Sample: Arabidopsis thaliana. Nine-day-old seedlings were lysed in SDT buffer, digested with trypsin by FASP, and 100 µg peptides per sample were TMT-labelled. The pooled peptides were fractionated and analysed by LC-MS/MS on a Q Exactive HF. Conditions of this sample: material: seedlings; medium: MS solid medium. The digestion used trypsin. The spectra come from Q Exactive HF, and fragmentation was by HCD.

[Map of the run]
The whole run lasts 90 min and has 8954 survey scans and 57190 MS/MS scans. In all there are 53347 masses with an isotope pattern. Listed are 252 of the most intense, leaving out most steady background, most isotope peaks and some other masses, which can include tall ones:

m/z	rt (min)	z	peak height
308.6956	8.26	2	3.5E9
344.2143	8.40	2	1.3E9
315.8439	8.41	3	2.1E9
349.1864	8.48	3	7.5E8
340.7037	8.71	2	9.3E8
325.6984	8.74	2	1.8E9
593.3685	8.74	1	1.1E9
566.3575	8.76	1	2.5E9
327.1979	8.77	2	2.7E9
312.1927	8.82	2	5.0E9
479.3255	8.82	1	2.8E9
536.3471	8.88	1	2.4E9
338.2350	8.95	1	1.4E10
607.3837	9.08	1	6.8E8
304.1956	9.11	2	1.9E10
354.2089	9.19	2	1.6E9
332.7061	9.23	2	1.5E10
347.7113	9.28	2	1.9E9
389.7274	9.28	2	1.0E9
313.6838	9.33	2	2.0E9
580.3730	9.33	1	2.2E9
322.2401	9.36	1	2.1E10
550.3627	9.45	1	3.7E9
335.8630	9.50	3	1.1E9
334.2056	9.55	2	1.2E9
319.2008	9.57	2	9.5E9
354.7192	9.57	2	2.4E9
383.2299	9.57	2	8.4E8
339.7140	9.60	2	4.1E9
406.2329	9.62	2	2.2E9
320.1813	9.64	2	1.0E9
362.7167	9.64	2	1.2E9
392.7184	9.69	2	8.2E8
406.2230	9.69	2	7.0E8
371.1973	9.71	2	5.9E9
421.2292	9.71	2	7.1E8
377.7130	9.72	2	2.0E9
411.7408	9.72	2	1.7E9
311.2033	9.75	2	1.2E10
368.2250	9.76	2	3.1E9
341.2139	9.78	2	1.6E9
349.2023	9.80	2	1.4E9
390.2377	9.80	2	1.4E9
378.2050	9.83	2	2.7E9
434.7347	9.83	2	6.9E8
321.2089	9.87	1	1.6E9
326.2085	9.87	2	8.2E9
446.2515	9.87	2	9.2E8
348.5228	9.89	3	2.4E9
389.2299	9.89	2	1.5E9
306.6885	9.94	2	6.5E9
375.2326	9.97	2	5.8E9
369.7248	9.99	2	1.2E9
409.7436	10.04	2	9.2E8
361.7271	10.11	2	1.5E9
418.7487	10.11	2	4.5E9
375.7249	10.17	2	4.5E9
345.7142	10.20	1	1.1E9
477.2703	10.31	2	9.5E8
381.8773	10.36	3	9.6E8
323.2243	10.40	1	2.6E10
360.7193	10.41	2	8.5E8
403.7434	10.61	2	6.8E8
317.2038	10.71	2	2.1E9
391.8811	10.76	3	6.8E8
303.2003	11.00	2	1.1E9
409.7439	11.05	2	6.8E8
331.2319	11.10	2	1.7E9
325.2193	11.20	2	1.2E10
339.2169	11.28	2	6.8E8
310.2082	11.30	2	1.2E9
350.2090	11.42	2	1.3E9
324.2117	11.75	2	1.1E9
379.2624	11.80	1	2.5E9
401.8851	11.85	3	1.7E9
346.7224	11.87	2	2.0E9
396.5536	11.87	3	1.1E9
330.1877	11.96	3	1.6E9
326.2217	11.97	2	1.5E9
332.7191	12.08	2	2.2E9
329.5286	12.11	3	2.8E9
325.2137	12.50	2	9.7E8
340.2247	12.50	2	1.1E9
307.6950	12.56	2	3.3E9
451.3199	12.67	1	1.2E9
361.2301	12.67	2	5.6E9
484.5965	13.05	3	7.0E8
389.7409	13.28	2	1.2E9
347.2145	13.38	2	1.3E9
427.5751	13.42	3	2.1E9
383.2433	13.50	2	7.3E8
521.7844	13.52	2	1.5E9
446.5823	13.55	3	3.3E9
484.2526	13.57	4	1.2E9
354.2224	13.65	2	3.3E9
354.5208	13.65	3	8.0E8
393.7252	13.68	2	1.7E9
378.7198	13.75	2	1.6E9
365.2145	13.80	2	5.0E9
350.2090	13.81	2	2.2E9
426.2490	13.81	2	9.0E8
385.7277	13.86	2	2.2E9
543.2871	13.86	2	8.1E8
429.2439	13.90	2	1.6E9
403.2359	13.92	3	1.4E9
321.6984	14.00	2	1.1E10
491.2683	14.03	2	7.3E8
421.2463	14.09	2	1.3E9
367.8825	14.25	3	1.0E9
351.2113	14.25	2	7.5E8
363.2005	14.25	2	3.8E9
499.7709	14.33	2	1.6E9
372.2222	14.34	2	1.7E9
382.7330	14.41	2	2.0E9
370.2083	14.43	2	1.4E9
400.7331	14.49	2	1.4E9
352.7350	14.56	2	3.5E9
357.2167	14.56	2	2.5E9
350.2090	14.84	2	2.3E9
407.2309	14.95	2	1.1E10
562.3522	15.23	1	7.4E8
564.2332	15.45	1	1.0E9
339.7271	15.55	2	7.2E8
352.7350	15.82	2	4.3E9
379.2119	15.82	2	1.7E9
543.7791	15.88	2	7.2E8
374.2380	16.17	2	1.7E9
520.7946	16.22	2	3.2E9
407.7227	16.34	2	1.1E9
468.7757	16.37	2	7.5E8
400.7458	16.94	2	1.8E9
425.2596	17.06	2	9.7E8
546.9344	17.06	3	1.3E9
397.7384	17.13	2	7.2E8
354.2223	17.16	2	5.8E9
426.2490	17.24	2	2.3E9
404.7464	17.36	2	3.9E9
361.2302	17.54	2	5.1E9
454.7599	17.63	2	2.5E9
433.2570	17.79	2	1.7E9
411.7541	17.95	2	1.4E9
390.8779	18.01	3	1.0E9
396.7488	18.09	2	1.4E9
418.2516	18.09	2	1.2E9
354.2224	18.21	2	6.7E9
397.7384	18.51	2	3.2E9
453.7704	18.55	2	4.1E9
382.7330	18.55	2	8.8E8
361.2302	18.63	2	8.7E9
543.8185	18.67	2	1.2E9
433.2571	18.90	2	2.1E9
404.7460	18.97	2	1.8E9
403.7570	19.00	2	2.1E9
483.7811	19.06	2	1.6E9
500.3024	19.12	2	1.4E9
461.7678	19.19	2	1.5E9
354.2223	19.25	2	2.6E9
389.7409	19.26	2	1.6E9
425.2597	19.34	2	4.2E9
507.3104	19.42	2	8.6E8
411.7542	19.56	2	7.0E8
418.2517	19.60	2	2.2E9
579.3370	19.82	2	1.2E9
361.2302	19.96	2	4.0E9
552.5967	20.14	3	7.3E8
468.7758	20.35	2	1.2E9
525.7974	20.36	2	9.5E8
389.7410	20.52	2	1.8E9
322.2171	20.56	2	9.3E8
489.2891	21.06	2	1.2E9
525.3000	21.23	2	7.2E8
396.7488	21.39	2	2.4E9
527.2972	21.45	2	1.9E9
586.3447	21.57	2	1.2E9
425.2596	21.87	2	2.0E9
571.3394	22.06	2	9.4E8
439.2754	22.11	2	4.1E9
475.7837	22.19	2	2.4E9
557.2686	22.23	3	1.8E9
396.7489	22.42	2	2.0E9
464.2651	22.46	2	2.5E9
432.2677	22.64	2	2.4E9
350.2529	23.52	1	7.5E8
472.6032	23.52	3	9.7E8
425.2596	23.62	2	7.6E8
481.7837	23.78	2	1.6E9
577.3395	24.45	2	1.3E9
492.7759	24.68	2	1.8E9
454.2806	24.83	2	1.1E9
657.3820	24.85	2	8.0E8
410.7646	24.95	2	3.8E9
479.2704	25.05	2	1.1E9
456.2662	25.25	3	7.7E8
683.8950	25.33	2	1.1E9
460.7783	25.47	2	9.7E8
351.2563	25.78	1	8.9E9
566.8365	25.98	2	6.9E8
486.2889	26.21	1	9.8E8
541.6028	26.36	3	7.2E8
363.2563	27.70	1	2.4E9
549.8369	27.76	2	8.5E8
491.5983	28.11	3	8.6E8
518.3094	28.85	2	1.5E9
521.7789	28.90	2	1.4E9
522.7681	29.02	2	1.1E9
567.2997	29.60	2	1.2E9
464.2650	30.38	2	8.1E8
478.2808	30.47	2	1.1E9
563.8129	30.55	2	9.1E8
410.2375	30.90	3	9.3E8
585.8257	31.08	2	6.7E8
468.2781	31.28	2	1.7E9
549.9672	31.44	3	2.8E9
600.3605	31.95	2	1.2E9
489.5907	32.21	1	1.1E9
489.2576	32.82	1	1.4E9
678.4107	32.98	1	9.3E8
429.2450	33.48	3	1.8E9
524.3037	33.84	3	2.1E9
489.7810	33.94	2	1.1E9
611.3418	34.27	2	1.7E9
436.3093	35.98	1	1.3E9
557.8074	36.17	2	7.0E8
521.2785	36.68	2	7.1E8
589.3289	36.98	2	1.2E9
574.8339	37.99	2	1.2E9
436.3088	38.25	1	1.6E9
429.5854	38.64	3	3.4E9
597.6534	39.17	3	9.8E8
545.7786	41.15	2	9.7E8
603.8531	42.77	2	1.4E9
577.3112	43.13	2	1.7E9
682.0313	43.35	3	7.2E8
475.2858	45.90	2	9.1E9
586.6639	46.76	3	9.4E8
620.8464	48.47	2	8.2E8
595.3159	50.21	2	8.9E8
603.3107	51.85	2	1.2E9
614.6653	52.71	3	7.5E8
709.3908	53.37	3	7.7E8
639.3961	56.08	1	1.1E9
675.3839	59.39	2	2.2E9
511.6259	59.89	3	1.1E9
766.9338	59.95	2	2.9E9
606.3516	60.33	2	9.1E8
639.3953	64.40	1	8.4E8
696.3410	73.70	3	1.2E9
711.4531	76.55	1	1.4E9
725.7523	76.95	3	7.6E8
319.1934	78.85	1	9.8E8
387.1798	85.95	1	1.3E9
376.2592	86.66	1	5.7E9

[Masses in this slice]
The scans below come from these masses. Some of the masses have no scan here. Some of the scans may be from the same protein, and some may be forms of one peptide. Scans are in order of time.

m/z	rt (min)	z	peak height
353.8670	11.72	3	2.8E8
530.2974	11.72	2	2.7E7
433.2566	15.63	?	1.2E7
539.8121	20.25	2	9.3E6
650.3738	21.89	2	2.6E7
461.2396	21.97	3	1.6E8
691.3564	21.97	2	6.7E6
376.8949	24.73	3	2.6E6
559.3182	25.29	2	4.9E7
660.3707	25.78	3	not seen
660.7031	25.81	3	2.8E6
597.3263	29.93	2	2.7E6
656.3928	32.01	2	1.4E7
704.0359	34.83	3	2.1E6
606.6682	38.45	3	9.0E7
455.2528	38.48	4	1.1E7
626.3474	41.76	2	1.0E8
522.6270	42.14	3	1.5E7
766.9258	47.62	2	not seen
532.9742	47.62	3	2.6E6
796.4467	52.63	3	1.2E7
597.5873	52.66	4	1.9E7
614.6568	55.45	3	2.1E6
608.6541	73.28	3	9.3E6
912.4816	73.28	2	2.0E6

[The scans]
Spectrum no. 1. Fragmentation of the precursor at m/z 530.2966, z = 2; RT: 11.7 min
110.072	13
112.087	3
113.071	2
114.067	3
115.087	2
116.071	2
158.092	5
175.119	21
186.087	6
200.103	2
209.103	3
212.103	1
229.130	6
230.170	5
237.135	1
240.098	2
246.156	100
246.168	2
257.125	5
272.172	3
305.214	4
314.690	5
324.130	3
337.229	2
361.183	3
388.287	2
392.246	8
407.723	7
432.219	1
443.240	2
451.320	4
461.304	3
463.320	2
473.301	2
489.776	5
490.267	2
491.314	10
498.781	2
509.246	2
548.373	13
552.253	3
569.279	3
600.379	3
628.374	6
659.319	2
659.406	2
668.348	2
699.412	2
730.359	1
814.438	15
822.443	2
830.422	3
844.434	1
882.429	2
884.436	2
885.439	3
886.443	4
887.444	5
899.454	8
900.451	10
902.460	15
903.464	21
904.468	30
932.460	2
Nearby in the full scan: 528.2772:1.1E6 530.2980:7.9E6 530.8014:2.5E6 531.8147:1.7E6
Peptide: [TMTpro]-SVHADAR, probability 99%
Source protein: Histidine--tRNA ligase, cytoplasmic (At3g02760, F4IYF8)
Identified fragments: H immonium (110.07), R-NH3 immonium (112.09), y1-NH3 (158.09), y1 (175.12), int(HA) (209.10), y2-NH3 (229.13), int(VH) (237.14), y2 (246.16), tag ion (305.21), int(HAD) (324.13), y3 (361.18), b1 (392.25), b5²⁺ (407.72), y4 (432.22), b6²⁺ (443.24), a2 (463.32), b2-H2O (473.30), b2 (491.31), y5-NH3 (552.25), y5 (569.28), a3 (600.38), b3 (628.37), y6 (668.35), b4 (699.41), b5 (814.44)

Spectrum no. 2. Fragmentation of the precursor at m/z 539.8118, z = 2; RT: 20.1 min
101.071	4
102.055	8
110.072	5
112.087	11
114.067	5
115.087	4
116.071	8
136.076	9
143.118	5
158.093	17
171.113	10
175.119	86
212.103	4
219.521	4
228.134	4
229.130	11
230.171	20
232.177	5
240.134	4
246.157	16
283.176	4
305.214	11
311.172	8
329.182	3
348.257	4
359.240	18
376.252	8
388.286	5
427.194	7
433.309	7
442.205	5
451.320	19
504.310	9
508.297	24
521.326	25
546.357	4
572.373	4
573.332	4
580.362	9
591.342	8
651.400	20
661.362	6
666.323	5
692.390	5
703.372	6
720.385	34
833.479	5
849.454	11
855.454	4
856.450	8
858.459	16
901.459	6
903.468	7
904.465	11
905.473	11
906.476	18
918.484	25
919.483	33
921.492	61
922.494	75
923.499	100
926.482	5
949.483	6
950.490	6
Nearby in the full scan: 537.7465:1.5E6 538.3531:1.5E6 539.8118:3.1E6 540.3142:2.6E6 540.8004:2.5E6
Peptide: [TMTpro]-AQSEIAR, probability 99%
Source protein: Myb/SANT-like DNA-binding domain-containing protein (AXX17_At3g26460, A0A178VAR5)
Identified fragments: Q immonium (101.07), E immonium (102.06), R-NH3 immonium (112.09), y1-NH3 (158.09), y1 (175.12), y2-NH3 (229.13), y2 (246.16), tag ion (305.21), a1 (348.26), y3 (359.24), b1 (376.25), b2 (504.31), b3-H2O (573.33), b3 (591.34), a4 (692.39), y6 (703.37), b4 (720.39)

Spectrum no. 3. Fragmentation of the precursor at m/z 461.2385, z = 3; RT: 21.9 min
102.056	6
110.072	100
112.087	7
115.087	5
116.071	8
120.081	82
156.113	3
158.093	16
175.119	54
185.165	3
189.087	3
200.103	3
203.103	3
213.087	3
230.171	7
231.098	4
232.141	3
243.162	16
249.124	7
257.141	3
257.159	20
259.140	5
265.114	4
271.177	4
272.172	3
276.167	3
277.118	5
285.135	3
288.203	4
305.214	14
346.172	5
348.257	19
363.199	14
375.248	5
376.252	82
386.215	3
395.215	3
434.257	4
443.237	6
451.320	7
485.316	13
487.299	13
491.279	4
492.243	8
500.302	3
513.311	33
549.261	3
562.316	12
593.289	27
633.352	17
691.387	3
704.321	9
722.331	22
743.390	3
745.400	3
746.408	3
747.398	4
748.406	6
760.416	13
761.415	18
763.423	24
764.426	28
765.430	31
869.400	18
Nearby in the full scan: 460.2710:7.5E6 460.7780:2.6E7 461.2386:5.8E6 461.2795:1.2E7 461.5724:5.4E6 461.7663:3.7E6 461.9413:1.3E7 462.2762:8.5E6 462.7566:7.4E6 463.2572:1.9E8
Peptide: [TMTpro]-AHFETESTR, probability 99%
Source protein: Eukaryotic peptide chain release factor GTP-binding subunit (AN1_LOCUS1942, A0A654EFW0)
Identified fragments: E immonium (102.06), H immonium (110.07), R-NH3 immonium (112.09), F immonium (120.08), y1-NH3 (158.09), y1 (175.12), int(ST) (189.09), int(ET-CO) (203.10), int(ET-H2O) (213.09), int(ET) (231.10), int(FE-CO) (249.12), int(HF-CO) (257.14), b2²⁺ (257.16), y2-NH3 (259.14), y2 (276.17), int(FE) (277.12), int(HF) (285.14), tag ion (305.21), y3-NH3 (346.17), a1 (348.26), y3 (363.20), b1 (376.25), b4²⁺ (395.22), a2 (485.32), y4 (492.24), b2 (513.31), y5 (593.29), y6-H2O (704.32), y6 (722.33), y7 (869.40)

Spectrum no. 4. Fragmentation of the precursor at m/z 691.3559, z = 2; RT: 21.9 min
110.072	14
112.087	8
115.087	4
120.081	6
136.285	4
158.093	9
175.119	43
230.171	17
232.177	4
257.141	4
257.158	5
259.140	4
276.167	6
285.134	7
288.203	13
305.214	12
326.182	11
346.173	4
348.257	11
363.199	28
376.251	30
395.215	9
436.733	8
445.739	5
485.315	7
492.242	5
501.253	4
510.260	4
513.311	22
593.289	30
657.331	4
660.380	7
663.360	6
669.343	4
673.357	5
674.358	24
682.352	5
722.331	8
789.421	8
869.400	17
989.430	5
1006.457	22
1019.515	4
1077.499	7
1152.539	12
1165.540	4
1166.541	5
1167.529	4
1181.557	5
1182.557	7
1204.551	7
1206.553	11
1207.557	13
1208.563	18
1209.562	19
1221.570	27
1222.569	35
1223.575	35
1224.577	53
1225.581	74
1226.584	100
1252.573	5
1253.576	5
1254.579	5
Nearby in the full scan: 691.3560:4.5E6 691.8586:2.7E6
Same neutral mass as scan 3, at another charge and at about the same time. Recurring here: that scan's b4²⁺, y1, y2, y3, y4, y5, y6 and y7.
Peptide: [TMTpro]-AHFETESTR, probability 99%
Source protein: Eukaryotic peptide chain release factor GTP-binding subunit (AN1_LOCUS1942, A0A654EFW0)
Identified fragments: H immonium (110.07), R-NH3 immonium (112.09), F immonium (120.08), y1-NH3 (158.09), y1 (175.12), y2-NH3 (259.14), y2 (276.17), tag ion (305.21), y3-NH3 (346.17), a1 (348.26), y3 (363.20), b1 (376.25), b4²⁺ (395.22), b5-H2O²⁺ (436.73), b5²⁺ (445.74), a2 (485.32), y4 (492.24), b6-H2O²⁺ (501.25), b6²⁺ (510.26), b2 (513.31), y5 (593.29), b3 (660.38), precursor-H2O²⁺ (682.35), y6 (722.33), b4 (789.42), y7 (869.40), y8-NH3 (989.43), y8 (1006.46), b6 (1019.52)

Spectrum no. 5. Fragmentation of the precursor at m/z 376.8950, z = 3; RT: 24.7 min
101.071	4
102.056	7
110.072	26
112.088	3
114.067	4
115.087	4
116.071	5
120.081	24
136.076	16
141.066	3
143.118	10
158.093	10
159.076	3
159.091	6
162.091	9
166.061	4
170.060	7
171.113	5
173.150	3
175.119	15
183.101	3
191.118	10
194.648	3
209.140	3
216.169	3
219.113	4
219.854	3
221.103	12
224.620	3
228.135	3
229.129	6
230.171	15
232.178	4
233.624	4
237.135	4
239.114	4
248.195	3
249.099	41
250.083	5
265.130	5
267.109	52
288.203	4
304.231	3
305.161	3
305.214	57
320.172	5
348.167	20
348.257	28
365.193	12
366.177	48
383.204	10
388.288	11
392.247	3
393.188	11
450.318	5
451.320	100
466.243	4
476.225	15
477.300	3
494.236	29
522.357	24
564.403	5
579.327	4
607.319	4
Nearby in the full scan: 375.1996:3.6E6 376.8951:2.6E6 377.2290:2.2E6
Peptide: EHVQLAK[TMTpro], probability 98%
Source protein: Eukaryotic peptide chain release factor GTP-binding subunit (AN1_LOCUS1942, A0A654EFW0)
Identified fragments: Q immonium (101.07), a1 (102.06), H immonium (110.07), int(HV-CO) (209.14), int(VQ) (228.14), int(HV) (237.14), a2 (239.11), b2-H2O (249.10), b2 (267.11), tag ion (305.21), b3-H2O (348.17), int(HVQ) (365.19), b3 (366.18), y1 (451.32), a4 (466.24), b4-H2O (476.23), b4 (494.24), y2 (522.36), a5 (579.33), b5 (607.32)

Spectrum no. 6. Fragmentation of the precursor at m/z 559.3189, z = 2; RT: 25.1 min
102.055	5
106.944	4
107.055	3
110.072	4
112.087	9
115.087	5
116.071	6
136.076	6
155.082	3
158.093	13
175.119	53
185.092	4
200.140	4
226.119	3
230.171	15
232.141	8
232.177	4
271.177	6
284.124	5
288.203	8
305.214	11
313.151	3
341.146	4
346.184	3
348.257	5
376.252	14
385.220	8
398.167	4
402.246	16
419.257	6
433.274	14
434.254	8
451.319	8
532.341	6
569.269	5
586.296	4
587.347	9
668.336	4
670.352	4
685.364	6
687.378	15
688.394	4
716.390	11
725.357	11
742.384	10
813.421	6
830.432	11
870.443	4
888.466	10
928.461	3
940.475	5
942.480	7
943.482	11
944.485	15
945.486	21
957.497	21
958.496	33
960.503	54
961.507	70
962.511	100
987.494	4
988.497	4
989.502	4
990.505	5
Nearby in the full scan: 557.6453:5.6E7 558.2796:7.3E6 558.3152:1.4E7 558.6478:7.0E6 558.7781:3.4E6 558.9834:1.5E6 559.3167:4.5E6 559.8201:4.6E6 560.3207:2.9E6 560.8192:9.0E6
Peptide: [TMTpro]-AGPGENLR, probability 99%
Source protein: Eukaryotic peptide chain release factor GTP-binding subunit (AN1_LOCUS1942, A0A654EFW0)
Identified fragments: E immonium (102.06), R-NH3 immonium (112.09), y1-NH3 (158.09), y1 (175.12), y2-NH3 (271.18), int(PGE) (284.12), y2 (288.20), tag ion (305.21), int(GPGE) (341.15), a1 (348.26), b1 (376.25), y3-NH3 (385.22), int(PGEN) (398.17), y3 (402.25), b2 (433.27), b4 (587.35), y6-NH3 (668.34), y6 (685.36), a5 (688.39), b5 (716.39), y7-NH3 (725.36), y7 (742.38), b6 (830.43)

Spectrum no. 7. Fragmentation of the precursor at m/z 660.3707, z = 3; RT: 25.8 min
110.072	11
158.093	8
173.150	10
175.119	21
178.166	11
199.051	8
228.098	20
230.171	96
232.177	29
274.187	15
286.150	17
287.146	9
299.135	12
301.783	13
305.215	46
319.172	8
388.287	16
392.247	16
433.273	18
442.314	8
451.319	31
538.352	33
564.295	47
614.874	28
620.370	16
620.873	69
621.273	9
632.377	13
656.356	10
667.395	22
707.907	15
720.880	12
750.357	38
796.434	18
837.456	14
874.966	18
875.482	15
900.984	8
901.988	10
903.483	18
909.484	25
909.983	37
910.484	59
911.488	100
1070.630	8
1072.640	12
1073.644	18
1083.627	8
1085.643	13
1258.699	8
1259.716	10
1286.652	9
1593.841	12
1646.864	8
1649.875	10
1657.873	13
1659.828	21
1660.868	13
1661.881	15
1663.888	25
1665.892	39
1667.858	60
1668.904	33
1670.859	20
Peptide: [TMTpro]-SGDADK[TMTpro]EESK[TMTpro] selected as M+1, probability 99%
Source protein: Histidine--tRNA ligase, cytoplasmic (At3g02760, F4IYF8)
Identified fragments: tag ion (305.22), b1 (392.25), y1 (451.32), y2 (538.35), b3 (564.30), y5²⁺ (614.87), b7²⁺ (656.36), y3 (667.40), y7²⁺ (707.91), b8²⁺ (720.88), b5 (750.36), y4 (796.43)

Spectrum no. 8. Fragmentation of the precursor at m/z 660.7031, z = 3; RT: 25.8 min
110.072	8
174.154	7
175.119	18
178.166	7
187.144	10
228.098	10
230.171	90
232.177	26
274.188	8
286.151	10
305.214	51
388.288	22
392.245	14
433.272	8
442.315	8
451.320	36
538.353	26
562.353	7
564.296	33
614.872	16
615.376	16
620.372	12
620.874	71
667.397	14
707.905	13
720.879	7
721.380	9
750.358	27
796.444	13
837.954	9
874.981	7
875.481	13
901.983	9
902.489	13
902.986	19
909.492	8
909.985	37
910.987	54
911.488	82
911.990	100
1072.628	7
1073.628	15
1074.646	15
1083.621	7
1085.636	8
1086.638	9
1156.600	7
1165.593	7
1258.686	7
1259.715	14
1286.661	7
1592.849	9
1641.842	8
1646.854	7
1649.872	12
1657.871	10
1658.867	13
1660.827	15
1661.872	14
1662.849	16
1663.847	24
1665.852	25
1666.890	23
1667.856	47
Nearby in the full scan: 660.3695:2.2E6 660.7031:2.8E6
Peptide: [TMTpro]-SGDADK[TMTpro]EESK[TMTpro] selected as M+2, probability 99%
Source protein: Histidine--tRNA ligase, cytoplasmic (At3g02760, F4IYF8)
Identified fragments: tag ion (305.21), b1 (392.25), y1 (451.32), y2 (538.35), b3 (564.30), y5²⁺ (614.87), y5²⁺ isotope (615.38), y3 (667.40), y7²⁺ (707.91), b8²⁺ (720.88), b8²⁺ isotope (721.38), b5 (750.36), y4 (796.44)

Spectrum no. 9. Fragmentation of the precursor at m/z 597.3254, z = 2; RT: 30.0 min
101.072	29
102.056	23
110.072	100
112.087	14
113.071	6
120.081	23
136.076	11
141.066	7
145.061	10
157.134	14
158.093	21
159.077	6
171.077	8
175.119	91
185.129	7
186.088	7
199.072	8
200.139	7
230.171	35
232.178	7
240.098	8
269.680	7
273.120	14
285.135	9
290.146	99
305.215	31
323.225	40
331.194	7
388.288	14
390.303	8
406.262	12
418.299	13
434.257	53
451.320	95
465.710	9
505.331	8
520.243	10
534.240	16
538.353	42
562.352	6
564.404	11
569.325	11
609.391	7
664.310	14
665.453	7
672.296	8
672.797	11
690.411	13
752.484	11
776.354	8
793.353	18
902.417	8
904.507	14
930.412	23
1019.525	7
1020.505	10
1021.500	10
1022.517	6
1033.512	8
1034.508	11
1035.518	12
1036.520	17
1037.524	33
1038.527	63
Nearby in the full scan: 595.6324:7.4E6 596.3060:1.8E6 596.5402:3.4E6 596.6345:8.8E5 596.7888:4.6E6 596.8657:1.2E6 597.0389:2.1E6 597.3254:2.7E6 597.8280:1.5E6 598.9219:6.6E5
Peptide: [TMTpro]-LSGQVDDR, probability 99%
Source protein: Eukaryotic peptide chain release factor GTP-binding subunit (AN1_LOCUS1942, A0A654EFW0)
Identified fragments: Q immonium (101.07), R-NH3 immonium (112.09), y1-NH3 (158.09), y1 (175.12), y2-NH3 (273.12), y2 (290.15), tag ion (305.22), a1 (390.30), b1 (418.30), b2 (505.33), b3 (562.35), y6-NH3 (672.30), b4 (690.41), y7 (776.35), b6 (904.51), b7 (1019.53)

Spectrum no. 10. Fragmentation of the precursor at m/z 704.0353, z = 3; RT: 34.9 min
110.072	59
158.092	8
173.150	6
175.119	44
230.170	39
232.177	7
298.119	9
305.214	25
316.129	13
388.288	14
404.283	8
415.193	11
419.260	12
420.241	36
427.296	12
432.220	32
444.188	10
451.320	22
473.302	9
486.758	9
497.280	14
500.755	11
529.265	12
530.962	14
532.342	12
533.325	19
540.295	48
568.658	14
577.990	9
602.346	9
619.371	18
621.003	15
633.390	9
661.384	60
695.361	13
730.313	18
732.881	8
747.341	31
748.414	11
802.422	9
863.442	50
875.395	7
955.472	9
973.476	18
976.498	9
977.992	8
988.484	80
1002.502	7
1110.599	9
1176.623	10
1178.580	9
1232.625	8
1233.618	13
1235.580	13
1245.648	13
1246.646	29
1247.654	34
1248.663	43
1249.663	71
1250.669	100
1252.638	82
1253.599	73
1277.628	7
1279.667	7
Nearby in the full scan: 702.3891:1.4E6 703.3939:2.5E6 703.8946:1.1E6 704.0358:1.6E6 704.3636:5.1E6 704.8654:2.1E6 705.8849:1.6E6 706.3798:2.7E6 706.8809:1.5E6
Peptide: [TMTpro]-NLSEDHGK[TMTpro]EIESSG, probability 99%
Source protein: Protein kinase superfamily protein (AN1_LOCUS10583, A0A654F213)
Identified fragments: H immonium (110.07), tag ion (305.21), b1 (419.26), b6²⁺ (500.76), b7²⁺ (529.27), b2 (532.34), b3-NH3 (602.35), b3 (619.37), b4 (748.41), b5 (863.44), y8 (1110.60), y9 (1247.65), y9 isotope (1248.66)

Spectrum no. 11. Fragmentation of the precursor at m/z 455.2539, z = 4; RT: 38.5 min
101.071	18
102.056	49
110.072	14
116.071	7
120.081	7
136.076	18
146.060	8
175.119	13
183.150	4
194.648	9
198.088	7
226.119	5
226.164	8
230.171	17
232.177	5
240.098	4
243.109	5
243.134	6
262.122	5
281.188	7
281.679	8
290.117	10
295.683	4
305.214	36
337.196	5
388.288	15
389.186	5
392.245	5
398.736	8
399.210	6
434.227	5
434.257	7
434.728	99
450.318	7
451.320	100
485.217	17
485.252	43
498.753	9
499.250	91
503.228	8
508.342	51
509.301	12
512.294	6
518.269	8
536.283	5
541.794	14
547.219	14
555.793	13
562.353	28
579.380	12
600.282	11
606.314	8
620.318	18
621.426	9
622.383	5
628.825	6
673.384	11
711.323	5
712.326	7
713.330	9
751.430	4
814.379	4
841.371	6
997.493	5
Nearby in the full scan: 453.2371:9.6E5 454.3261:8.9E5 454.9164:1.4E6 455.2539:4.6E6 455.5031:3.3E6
Peptide: [TMTpro]-ERYDEIEQK[TMTpro], probability 99%
Source protein: Eukaryotic peptide chain release factor GTP-binding subunit (AN1_LOCUS1942, A0A654EFW0)
Identified fragments: Q immonium (101.07), E immonium (102.06), Y immonium (136.08), y1²⁺ (226.16), int(EI) (243.13), y2-NH3²⁺ (281.68), b2²⁺ (295.68), tag ion (305.21), b1 (434.26), b4²⁺ (434.73), y1 (451.32), b5²⁺ (499.25), b6²⁺ (555.79), y2 (579.38), y7-NH3²⁺ (606.31), b7²⁺ (620.32), b5 (997.49)

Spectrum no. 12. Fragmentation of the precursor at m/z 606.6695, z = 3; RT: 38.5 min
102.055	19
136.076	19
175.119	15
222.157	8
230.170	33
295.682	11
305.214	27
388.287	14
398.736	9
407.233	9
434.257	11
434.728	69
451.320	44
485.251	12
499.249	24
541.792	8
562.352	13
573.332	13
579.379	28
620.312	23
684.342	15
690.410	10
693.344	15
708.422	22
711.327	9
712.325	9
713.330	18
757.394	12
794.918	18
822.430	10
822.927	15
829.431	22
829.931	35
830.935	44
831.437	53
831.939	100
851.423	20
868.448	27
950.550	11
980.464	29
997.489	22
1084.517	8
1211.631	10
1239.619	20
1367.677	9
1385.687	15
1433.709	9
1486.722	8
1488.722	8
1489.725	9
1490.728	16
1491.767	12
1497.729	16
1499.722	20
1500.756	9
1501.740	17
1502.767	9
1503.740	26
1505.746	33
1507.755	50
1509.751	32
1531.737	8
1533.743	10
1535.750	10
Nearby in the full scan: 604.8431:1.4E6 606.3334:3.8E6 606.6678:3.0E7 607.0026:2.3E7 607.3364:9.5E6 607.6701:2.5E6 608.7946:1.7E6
The same neutral mass as scan 11, at another charge and at about the same time. Recurring here: that scan's b1, b2²⁺, b4²⁺, b5, b5²⁺, b7²⁺, y1 and y2.
Peptide: [TMTpro]-ERYDEIEQK[TMTpro], probability 99%
Source protein: Eukaryotic peptide chain release factor GTP-binding subunit (AN1_LOCUS1942, A0A654EFW0)
Identified fragments: E immonium (102.06), Y immonium (136.08), b2²⁺ (295.68), tag ion (305.21), b1 (434.26), b4²⁺ (434.73), y1 (451.32), b5²⁺ (499.25), b2-NH3 (573.33), y2 (579.38), b7²⁺ (620.31), b8²⁺ (684.34), y3-H2O (690.41), y3 (708.42), b4-NH3 (851.42), b4 (868.45), y5 (950.55), b5-NH3 (980.46), b5 (997.49), b7 (1239.62), b8 (1367.68)

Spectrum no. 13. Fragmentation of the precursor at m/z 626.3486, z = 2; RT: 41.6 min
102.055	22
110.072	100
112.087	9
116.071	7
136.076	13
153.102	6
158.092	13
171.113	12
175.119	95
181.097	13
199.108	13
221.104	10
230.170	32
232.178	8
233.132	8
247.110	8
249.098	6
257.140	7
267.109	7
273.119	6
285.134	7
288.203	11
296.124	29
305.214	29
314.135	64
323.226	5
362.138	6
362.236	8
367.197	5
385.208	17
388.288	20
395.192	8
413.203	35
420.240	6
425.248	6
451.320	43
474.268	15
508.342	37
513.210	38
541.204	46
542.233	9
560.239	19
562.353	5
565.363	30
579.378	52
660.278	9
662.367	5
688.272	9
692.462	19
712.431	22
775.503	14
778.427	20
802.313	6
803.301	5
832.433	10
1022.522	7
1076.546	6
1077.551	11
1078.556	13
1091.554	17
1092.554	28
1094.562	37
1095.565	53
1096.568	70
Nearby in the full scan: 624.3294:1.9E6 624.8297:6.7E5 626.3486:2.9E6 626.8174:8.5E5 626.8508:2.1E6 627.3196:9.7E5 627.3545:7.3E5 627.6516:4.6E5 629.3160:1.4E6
Peptide: [TMTpro]-GLSSEIADR, probability 90%
Source protein: Histidine--tRNA ligase, cytoplasmic (At3g02760, F4IYF8)
Identified fragments: E immonium (102.06), R-NH3 immonium (112.09), y1-NH3 (158.09), y1 (175.12), y2-NH3 (273.12), tag ion (305.21), b1 (362.24), y4 (474.27), b3 (562.35), b5 (778.43)

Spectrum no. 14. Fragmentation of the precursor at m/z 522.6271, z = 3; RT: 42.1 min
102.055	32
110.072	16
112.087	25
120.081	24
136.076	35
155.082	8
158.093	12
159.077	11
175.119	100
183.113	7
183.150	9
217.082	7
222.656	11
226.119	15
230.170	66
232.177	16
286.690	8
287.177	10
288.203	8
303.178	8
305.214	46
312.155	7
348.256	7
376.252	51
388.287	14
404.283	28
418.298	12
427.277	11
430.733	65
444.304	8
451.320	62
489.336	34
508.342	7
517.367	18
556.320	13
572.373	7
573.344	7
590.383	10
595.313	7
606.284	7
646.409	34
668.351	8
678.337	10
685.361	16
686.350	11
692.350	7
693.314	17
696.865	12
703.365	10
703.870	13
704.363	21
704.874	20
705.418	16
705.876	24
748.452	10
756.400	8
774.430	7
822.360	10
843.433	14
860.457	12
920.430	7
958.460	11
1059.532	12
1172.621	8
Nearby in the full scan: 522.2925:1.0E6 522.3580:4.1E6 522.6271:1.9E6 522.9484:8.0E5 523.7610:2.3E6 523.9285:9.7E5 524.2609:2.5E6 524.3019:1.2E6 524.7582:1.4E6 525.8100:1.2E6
Peptide: [TMTpro]-ALTDSAEELRR selected as M+1, probability 99%
Source protein: Transmembrane protein (At3g28720, A0A1I9LQC2)
Identified fragments: E immonium (102.06), R-NH3 immonium (112.09), y1-NH3 (158.09), y1 (175.12), y3²⁺ (222.66), y4²⁺ (287.18), tag ion (305.21), a1 (348.26), b1 (376.25), y3-NH3 (427.28), y7²⁺ (430.73), y3 (444.30), b2 (489.34), y4-NH3 (556.32), b3-H2O (572.37), y4 (573.34), b3 (590.38), y10²⁺ (595.31), y5-NH3 (685.36), y6-NH3 (756.40), b5-H2O (774.43), y7-NH3 (843.43), y7 (860.46), y8-NH3 (958.46)

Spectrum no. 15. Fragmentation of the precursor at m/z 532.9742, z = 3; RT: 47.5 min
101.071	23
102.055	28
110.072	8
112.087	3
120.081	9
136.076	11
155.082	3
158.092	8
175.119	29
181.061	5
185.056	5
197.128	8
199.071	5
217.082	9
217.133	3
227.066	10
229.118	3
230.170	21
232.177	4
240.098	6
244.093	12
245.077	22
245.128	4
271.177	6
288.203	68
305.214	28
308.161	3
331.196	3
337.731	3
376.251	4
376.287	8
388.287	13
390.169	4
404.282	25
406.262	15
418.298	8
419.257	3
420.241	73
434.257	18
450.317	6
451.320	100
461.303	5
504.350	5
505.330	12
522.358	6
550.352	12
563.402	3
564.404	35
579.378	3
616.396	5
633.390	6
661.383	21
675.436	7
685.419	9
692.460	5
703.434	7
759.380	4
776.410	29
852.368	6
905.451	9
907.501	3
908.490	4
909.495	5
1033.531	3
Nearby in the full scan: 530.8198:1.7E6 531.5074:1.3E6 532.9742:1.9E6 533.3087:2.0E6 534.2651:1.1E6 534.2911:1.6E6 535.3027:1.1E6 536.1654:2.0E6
Peptide: [TMTpro]-DIQDEQLK[TMTpro], probability 99%
Source protein: Serine/threonine-protein kinase WNK1 (WNK1, Q9CAV6)
Identified fragments: Q immonium (101.07), E immonium (102.06), tag ion (305.21), b1 (420.24), y1 (451.32), a2 (505.33), y2 (564.40), a3 (633.39), b3 (661.38), y3-NH3 (675.44), y3 (692.46), b4-NH3 (759.38), b4 (776.41), b5 (905.45)

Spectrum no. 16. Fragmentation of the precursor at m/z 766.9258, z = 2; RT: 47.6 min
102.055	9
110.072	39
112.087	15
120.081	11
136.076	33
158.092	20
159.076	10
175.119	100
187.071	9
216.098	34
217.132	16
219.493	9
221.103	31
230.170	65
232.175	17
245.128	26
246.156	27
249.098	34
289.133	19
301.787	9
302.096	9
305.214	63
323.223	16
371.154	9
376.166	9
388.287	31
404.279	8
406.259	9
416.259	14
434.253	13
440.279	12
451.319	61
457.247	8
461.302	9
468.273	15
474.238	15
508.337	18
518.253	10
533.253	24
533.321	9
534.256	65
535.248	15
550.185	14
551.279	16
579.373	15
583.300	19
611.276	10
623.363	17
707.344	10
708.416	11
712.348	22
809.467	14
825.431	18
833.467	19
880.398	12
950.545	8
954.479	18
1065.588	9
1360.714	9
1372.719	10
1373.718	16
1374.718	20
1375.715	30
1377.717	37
Against scan 11, this peptide measures about 285.15 Da lighter. The peaks in common include that scan's y1 and y2. Moved by the same mass: that scan's b5 to 712.35 (b3 here).
Peptide: [TMTpro]-YDEIEQK[TMTpro], probability 99%
Source protein: Eukaryotic peptide chain release factor GTP-binding subunit (AN1_LOCUS1942, A0A654EFW0)
Identified fragments: E immonium (102.06), Y immonium (136.08), tag ion (305.21), a1 (440.28), y1 (451.32), b1 (468.27), y2 (579.37), b2 (583.30), y3 (708.42), b3 (712.35), b4 (825.43), y5 (950.55), b5 (954.48), y6 (1065.59)

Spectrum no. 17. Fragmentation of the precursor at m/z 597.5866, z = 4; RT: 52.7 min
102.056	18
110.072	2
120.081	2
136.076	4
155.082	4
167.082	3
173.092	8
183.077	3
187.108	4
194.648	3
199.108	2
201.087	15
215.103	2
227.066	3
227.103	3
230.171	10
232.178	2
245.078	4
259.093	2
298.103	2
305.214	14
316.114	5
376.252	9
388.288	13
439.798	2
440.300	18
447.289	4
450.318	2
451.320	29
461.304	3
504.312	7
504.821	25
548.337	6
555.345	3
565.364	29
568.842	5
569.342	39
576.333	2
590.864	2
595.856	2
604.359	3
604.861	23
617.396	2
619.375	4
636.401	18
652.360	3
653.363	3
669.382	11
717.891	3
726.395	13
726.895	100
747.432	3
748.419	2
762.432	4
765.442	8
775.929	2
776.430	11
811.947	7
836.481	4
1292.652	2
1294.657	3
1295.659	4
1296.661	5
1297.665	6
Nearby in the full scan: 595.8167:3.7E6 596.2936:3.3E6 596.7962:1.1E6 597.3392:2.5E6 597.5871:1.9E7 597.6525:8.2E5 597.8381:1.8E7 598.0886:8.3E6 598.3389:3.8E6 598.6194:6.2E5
Peptide: [TMTpro]-AAK[TMTpro]EEAEDVAEANK[TMTpro], probability 99%
Source protein: Eukaryotic peptide chain release factor GTP-binding subunit (AN1_LOCUS1942, A0A654EFW0)
Identified fragments: E immonium (102.06), int(EA-CO) (173.09), int(EA-H2O) (183.08), int(DV-CO) (187.11), int(EA) (201.09), int(DV) (215.10), int(ED-H2O) (227.07), int(ED) (245.08), int(EE) (259.09), int(AED-H2O) (298.10), tag ion (305.21), int(AED) (316.11), b1 (376.25), b3²⁺ (440.30), b2 (447.29), y1 (451.32), b4²⁺ (504.82), y2-NH3 (548.34), y2 (565.36), b5²⁺ (569.34), b6-H2O²⁺ (595.86), b6²⁺ (604.86), y3-NH3 (619.38), y3 (636.40), b7²⁺ (669.38), b8-H2O²⁺ (717.89), b8²⁺ (726.90), y4-H2O (747.43), y4-NH3 (748.42), int(AK[TMTpro]EE) (762.43), y4 (765.44), b9²⁺ (776.43), b10²⁺ (811.95), y5 (836.48)

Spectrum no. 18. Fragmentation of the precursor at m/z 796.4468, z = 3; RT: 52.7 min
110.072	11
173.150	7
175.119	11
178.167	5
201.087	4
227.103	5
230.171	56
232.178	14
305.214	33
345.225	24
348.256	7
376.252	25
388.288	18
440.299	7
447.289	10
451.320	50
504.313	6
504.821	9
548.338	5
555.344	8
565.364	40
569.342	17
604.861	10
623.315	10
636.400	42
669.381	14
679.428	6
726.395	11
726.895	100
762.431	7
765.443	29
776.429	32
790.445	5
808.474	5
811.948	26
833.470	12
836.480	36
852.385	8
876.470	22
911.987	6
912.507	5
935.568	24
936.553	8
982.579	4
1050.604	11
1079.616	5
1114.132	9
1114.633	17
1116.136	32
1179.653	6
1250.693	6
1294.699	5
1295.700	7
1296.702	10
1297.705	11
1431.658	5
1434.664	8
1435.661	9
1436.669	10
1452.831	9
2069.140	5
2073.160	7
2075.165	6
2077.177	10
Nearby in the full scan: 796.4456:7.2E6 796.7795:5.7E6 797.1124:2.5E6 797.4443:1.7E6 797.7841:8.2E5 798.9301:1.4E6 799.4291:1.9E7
The same neutral mass as scan 17, at another charge and at about the same time. Shared peaks include that scan's b8²⁺, b9²⁺, b10²⁺, y1, y2, y3, y4 and y5.
Peptide: [TMTpro]-AAK[TMTpro]EEAEDVAEANK[TMTpro], probability 99%
Source protein: Eukaryotic peptide chain release factor GTP-binding subunit (AN1_LOCUS1942, A0A654EFW0)
Identified fragments: int(EA) (201.09), tag ion (305.21), a1 (348.26), b1 (376.25), b3²⁺ (440.30), b2 (447.29), y1 (451.32), b4²⁺ (504.82), y2-NH3 (548.34), y2 (565.36), b5²⁺ (569.34), b6²⁺ (604.86), y3 (636.40), b7²⁺ (669.38), b8²⁺ (726.90), int(AK[TMTpro]EE) (762.43), y4 (765.44), b9²⁺ (776.43), precursor-H2O³⁺ (790.45), b10²⁺ (811.95), y5 (836.48), b11²⁺ (876.47), b12²⁺ (911.99)

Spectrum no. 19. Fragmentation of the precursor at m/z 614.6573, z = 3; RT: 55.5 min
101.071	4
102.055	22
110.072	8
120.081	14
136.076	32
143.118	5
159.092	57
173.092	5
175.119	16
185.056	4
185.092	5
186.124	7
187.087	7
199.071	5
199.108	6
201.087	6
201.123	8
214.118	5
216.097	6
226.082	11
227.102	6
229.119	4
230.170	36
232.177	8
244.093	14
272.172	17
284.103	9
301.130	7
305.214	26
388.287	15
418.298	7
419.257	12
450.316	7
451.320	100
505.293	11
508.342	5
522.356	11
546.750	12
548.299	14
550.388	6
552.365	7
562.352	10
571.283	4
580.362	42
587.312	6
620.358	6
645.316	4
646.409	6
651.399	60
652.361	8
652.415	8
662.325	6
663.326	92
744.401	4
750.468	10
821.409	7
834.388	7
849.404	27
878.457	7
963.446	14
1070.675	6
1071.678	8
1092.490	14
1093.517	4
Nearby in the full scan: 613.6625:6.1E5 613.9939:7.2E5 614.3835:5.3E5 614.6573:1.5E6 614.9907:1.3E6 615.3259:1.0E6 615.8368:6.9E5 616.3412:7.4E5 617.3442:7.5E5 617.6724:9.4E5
Peptide: [TMTpro]-NEDWNEVAEK[TMTpro], probability 99%
Source protein: Myb/SANT-like DNA-binding domain-containing protein (AXX17_At3g26460, A0A178VAR5)
Identified fragments: E immonium (102.06), W immonium (159.09), int(AE-CO) (173.09), int(AE) (201.09), int(EV-CO) (201.12), int(NE-CO) (216.10), int(NE-H2O) (226.08), int(EV) (229.12), int(NE) (244.09), int(WN) (301.13), tag ion (305.21), b1 (419.26), y1 (451.32), b2 (548.30), y2-H2O (562.35), y2 (580.36), b3-H2O (645.32), y3 (651.40), b3 (663.33), y4 (750.47), a4 (821.41), b4 (849.40), b5 (963.45), b6 (1092.49)

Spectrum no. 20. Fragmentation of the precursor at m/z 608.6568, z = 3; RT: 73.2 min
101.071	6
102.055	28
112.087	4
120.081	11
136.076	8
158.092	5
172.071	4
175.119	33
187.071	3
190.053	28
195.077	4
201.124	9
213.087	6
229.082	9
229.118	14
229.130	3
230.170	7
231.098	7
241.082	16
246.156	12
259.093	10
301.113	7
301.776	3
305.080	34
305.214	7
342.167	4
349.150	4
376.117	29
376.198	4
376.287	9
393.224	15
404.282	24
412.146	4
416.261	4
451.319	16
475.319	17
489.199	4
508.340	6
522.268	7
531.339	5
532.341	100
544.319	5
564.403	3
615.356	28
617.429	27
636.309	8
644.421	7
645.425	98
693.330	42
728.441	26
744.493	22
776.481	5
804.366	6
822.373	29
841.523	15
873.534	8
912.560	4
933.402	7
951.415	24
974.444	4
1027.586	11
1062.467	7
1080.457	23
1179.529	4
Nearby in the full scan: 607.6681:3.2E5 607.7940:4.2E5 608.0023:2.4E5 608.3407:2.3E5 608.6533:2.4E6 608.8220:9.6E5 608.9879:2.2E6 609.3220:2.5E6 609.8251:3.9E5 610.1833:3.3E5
Peptide: [TMTpro]-VAGIVEEEGNEFAR, probability 99%
Source protein: Transmembrane protein (At3g28720, A0A1I9LQC2)
Identified fragments: E immonium (102.06), R-NH3 immonium (112.09), F immonium (120.08), y1-NH3 (158.09), int(GN) (172.07), y1 (175.12), int(EG) (187.07), int(VE-CO) (201.12), int(VE) (229.12), y2-NH3 (229.13), int(EE-CO) (231.10), int(EE-H2O) (241.08), y2 (246.16), int(EE) (259.09), int(EGN) (301.11), tag ion (305.21), y3-NH3 (376.20), a1 (376.29), y3 (393.22), b1 (404.28), b2 (475.32), y4 (522.27), b3 (532.34), a4 (617.43), y5 (636.31), b4 (645.43), y6 (693.33), b5 (744.49), y7-H2O (804.37), y7 (822.37), b6 (873.53), y8-H2O (933.40), y8 (951.42), y9 (1080.46), y10 (1179.53)

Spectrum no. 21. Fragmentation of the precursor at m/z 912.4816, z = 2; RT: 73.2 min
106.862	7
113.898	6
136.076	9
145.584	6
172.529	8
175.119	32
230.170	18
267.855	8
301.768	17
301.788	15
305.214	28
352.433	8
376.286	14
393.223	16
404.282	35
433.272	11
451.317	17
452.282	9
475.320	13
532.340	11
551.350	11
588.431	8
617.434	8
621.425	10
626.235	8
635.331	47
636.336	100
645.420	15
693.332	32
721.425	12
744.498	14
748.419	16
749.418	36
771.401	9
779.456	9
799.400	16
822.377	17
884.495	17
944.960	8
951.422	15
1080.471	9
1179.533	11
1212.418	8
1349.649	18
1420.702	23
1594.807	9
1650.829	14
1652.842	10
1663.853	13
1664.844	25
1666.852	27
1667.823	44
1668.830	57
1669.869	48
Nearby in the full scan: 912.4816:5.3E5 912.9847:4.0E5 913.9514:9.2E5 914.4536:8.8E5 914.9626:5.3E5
The same neutral mass as scan 20, at another charge and at about the same time. Recurring here: that scan's b5, y1, y3, y6, y7, y8, y9 and y10.
Peptide: [TMTpro]-VAGIVEEEGNEFAR, probability 99%
Source protein: Transmembrane protein (At3g28720, A0A1I9LQC2)
Identified fragments: y1 (175.12), tag ion (305.21), a1 (376.29), y3 (393.22), b1 (404.28), b2 (475.32), b3 (532.34), a4 (617.43), b4 (645.42), y6 (693.33), b5 (744.50), y7 (822.38), y8 (951.42), y9 (1080.47), y10 (1179.53), y12 (1349.65)

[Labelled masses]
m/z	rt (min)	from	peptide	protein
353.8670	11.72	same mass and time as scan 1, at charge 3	[TMTpro]-SVHADAR	At3g02760
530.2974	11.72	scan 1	[TMTpro]-SVHADAR	At3g02760
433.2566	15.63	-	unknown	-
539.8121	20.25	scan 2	[TMTpro]-AQSEIAR	Myb/SANT-like DNA-binding domain-containing protein (A0A178VAR5)
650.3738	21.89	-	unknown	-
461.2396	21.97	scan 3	[TMTpro]-AHFETESTR	Eukaryotic peptide chain release factor GTP-binding subunit (A0A654EFW0)
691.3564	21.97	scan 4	[TMTpro]-AHFETESTR	Eukaryotic peptide chain release factor GTP-binding subunit (A0A654EFW0)
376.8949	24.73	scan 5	EHVQLAK[TMTpro]	Eukaryotic peptide chain release factor GTP-binding subunit (A0A654EFW0)
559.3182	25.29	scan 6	[TMTpro]-AGPGENLR	Eukaryotic peptide chain release factor GTP-binding subunit (A0A654EFW0)
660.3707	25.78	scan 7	[TMTpro]-SGDADK[TMTpro]EESK[TMTpro] selected as M+1	At3g02760
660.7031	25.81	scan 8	[TMTpro]-SGDADK[TMTpro]EESK[TMTpro] selected as M+2	At3g02760
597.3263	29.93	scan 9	[TMTpro]-LSGQVDDR	Eukaryotic peptide chain release factor GTP-binding subunit (A0A654EFW0)
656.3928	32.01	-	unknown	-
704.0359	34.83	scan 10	[TMTpro]-NLSEDHGK[TMTpro]EIESSG	Protein kinase superfamily protein (A0A654F213)
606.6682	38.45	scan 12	[TMTpro]-ERYDEIEQK[TMTpro]	Eukaryotic peptide chain release factor GTP-binding subunit (A0A654EFW0)
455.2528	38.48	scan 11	[TMTpro]-ERYDEIEQK[TMTpro]	Eukaryotic peptide chain release factor GTP-binding subunit (A0A654EFW0)
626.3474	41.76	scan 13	[TMTpro]-GLSSEIADR	At3g02760
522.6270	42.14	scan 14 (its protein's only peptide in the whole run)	[TMTpro]-ALTDSAEELRR selected as M+1	Transmembrane protein (A0A1I9LQC2) (rests on one peptide)
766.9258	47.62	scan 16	[TMTpro]-YDEIEQK[TMTpro]	Eukaryotic peptide chain release factor GTP-binding subunit (A0A654EFW0)
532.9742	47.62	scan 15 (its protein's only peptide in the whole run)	[TMTpro]-DIQDEQLK[TMTpro]	WNK1 (rests on one peptide)
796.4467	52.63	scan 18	[TMTpro]-AAK[TMTpro]EEAEDVAEANK[TMTpro]	Eukaryotic peptide chain release factor GTP-binding subunit (A0A654EFW0)
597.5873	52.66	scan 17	[TMTpro]-AAK[TMTpro]EEAEDVAEANK[TMTpro]	Eukaryotic peptide chain release factor GTP-binding subunit (A0A654EFW0)
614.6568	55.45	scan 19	[TMTpro]-NEDWNEVAEK[TMTpro]	Myb/SANT-like DNA-binding domain-containing protein (A0A178VAR5)
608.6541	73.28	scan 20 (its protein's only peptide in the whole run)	[TMTpro]-VAGIVEEEGNEFAR	Transmembrane protein (A0A1I9LQC2) (rests on one peptide)
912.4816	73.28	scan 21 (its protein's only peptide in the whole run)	[TMTpro]-VAGIVEEEGNEFAR	Transmembrane protein (A0A1I9LQC2) (rests on one peptide)

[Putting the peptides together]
- Scans 1, 7, 8 and 13: 3 peptides of Histidine--tRNA ligase, cytoplasmic (At3g02760, F4IYF8). These scans cover residues 222-228, 355-364 and 646-654 of its 883 residues.
- Scans 2 and 19: 2 peptides of Myb/SANT-like DNA-binding domain-containing protein (AXX17_At3g26460, A0A178VAR5). These scans cover residues 116-125 and 294-300 of its 333 residues.
- Scans 3, 4, 5, 6, 9, 11, 12, 16, 17 and 18: 7 peptides of Eukaryotic peptide chain release factor GTP-binding subunit (AN1_LOCUS1942, A0A654EFW0). These scans cover residues 105-118, 144-151, 192-200, 249-255, 279-287 and 405-412 of its 552 residues.
- Scans 14, 20 and 21: 2 peptides of Transmembrane protein (At3g28720, A0A1I9LQC2). These scans cover residues 458-482 of its 736 residues.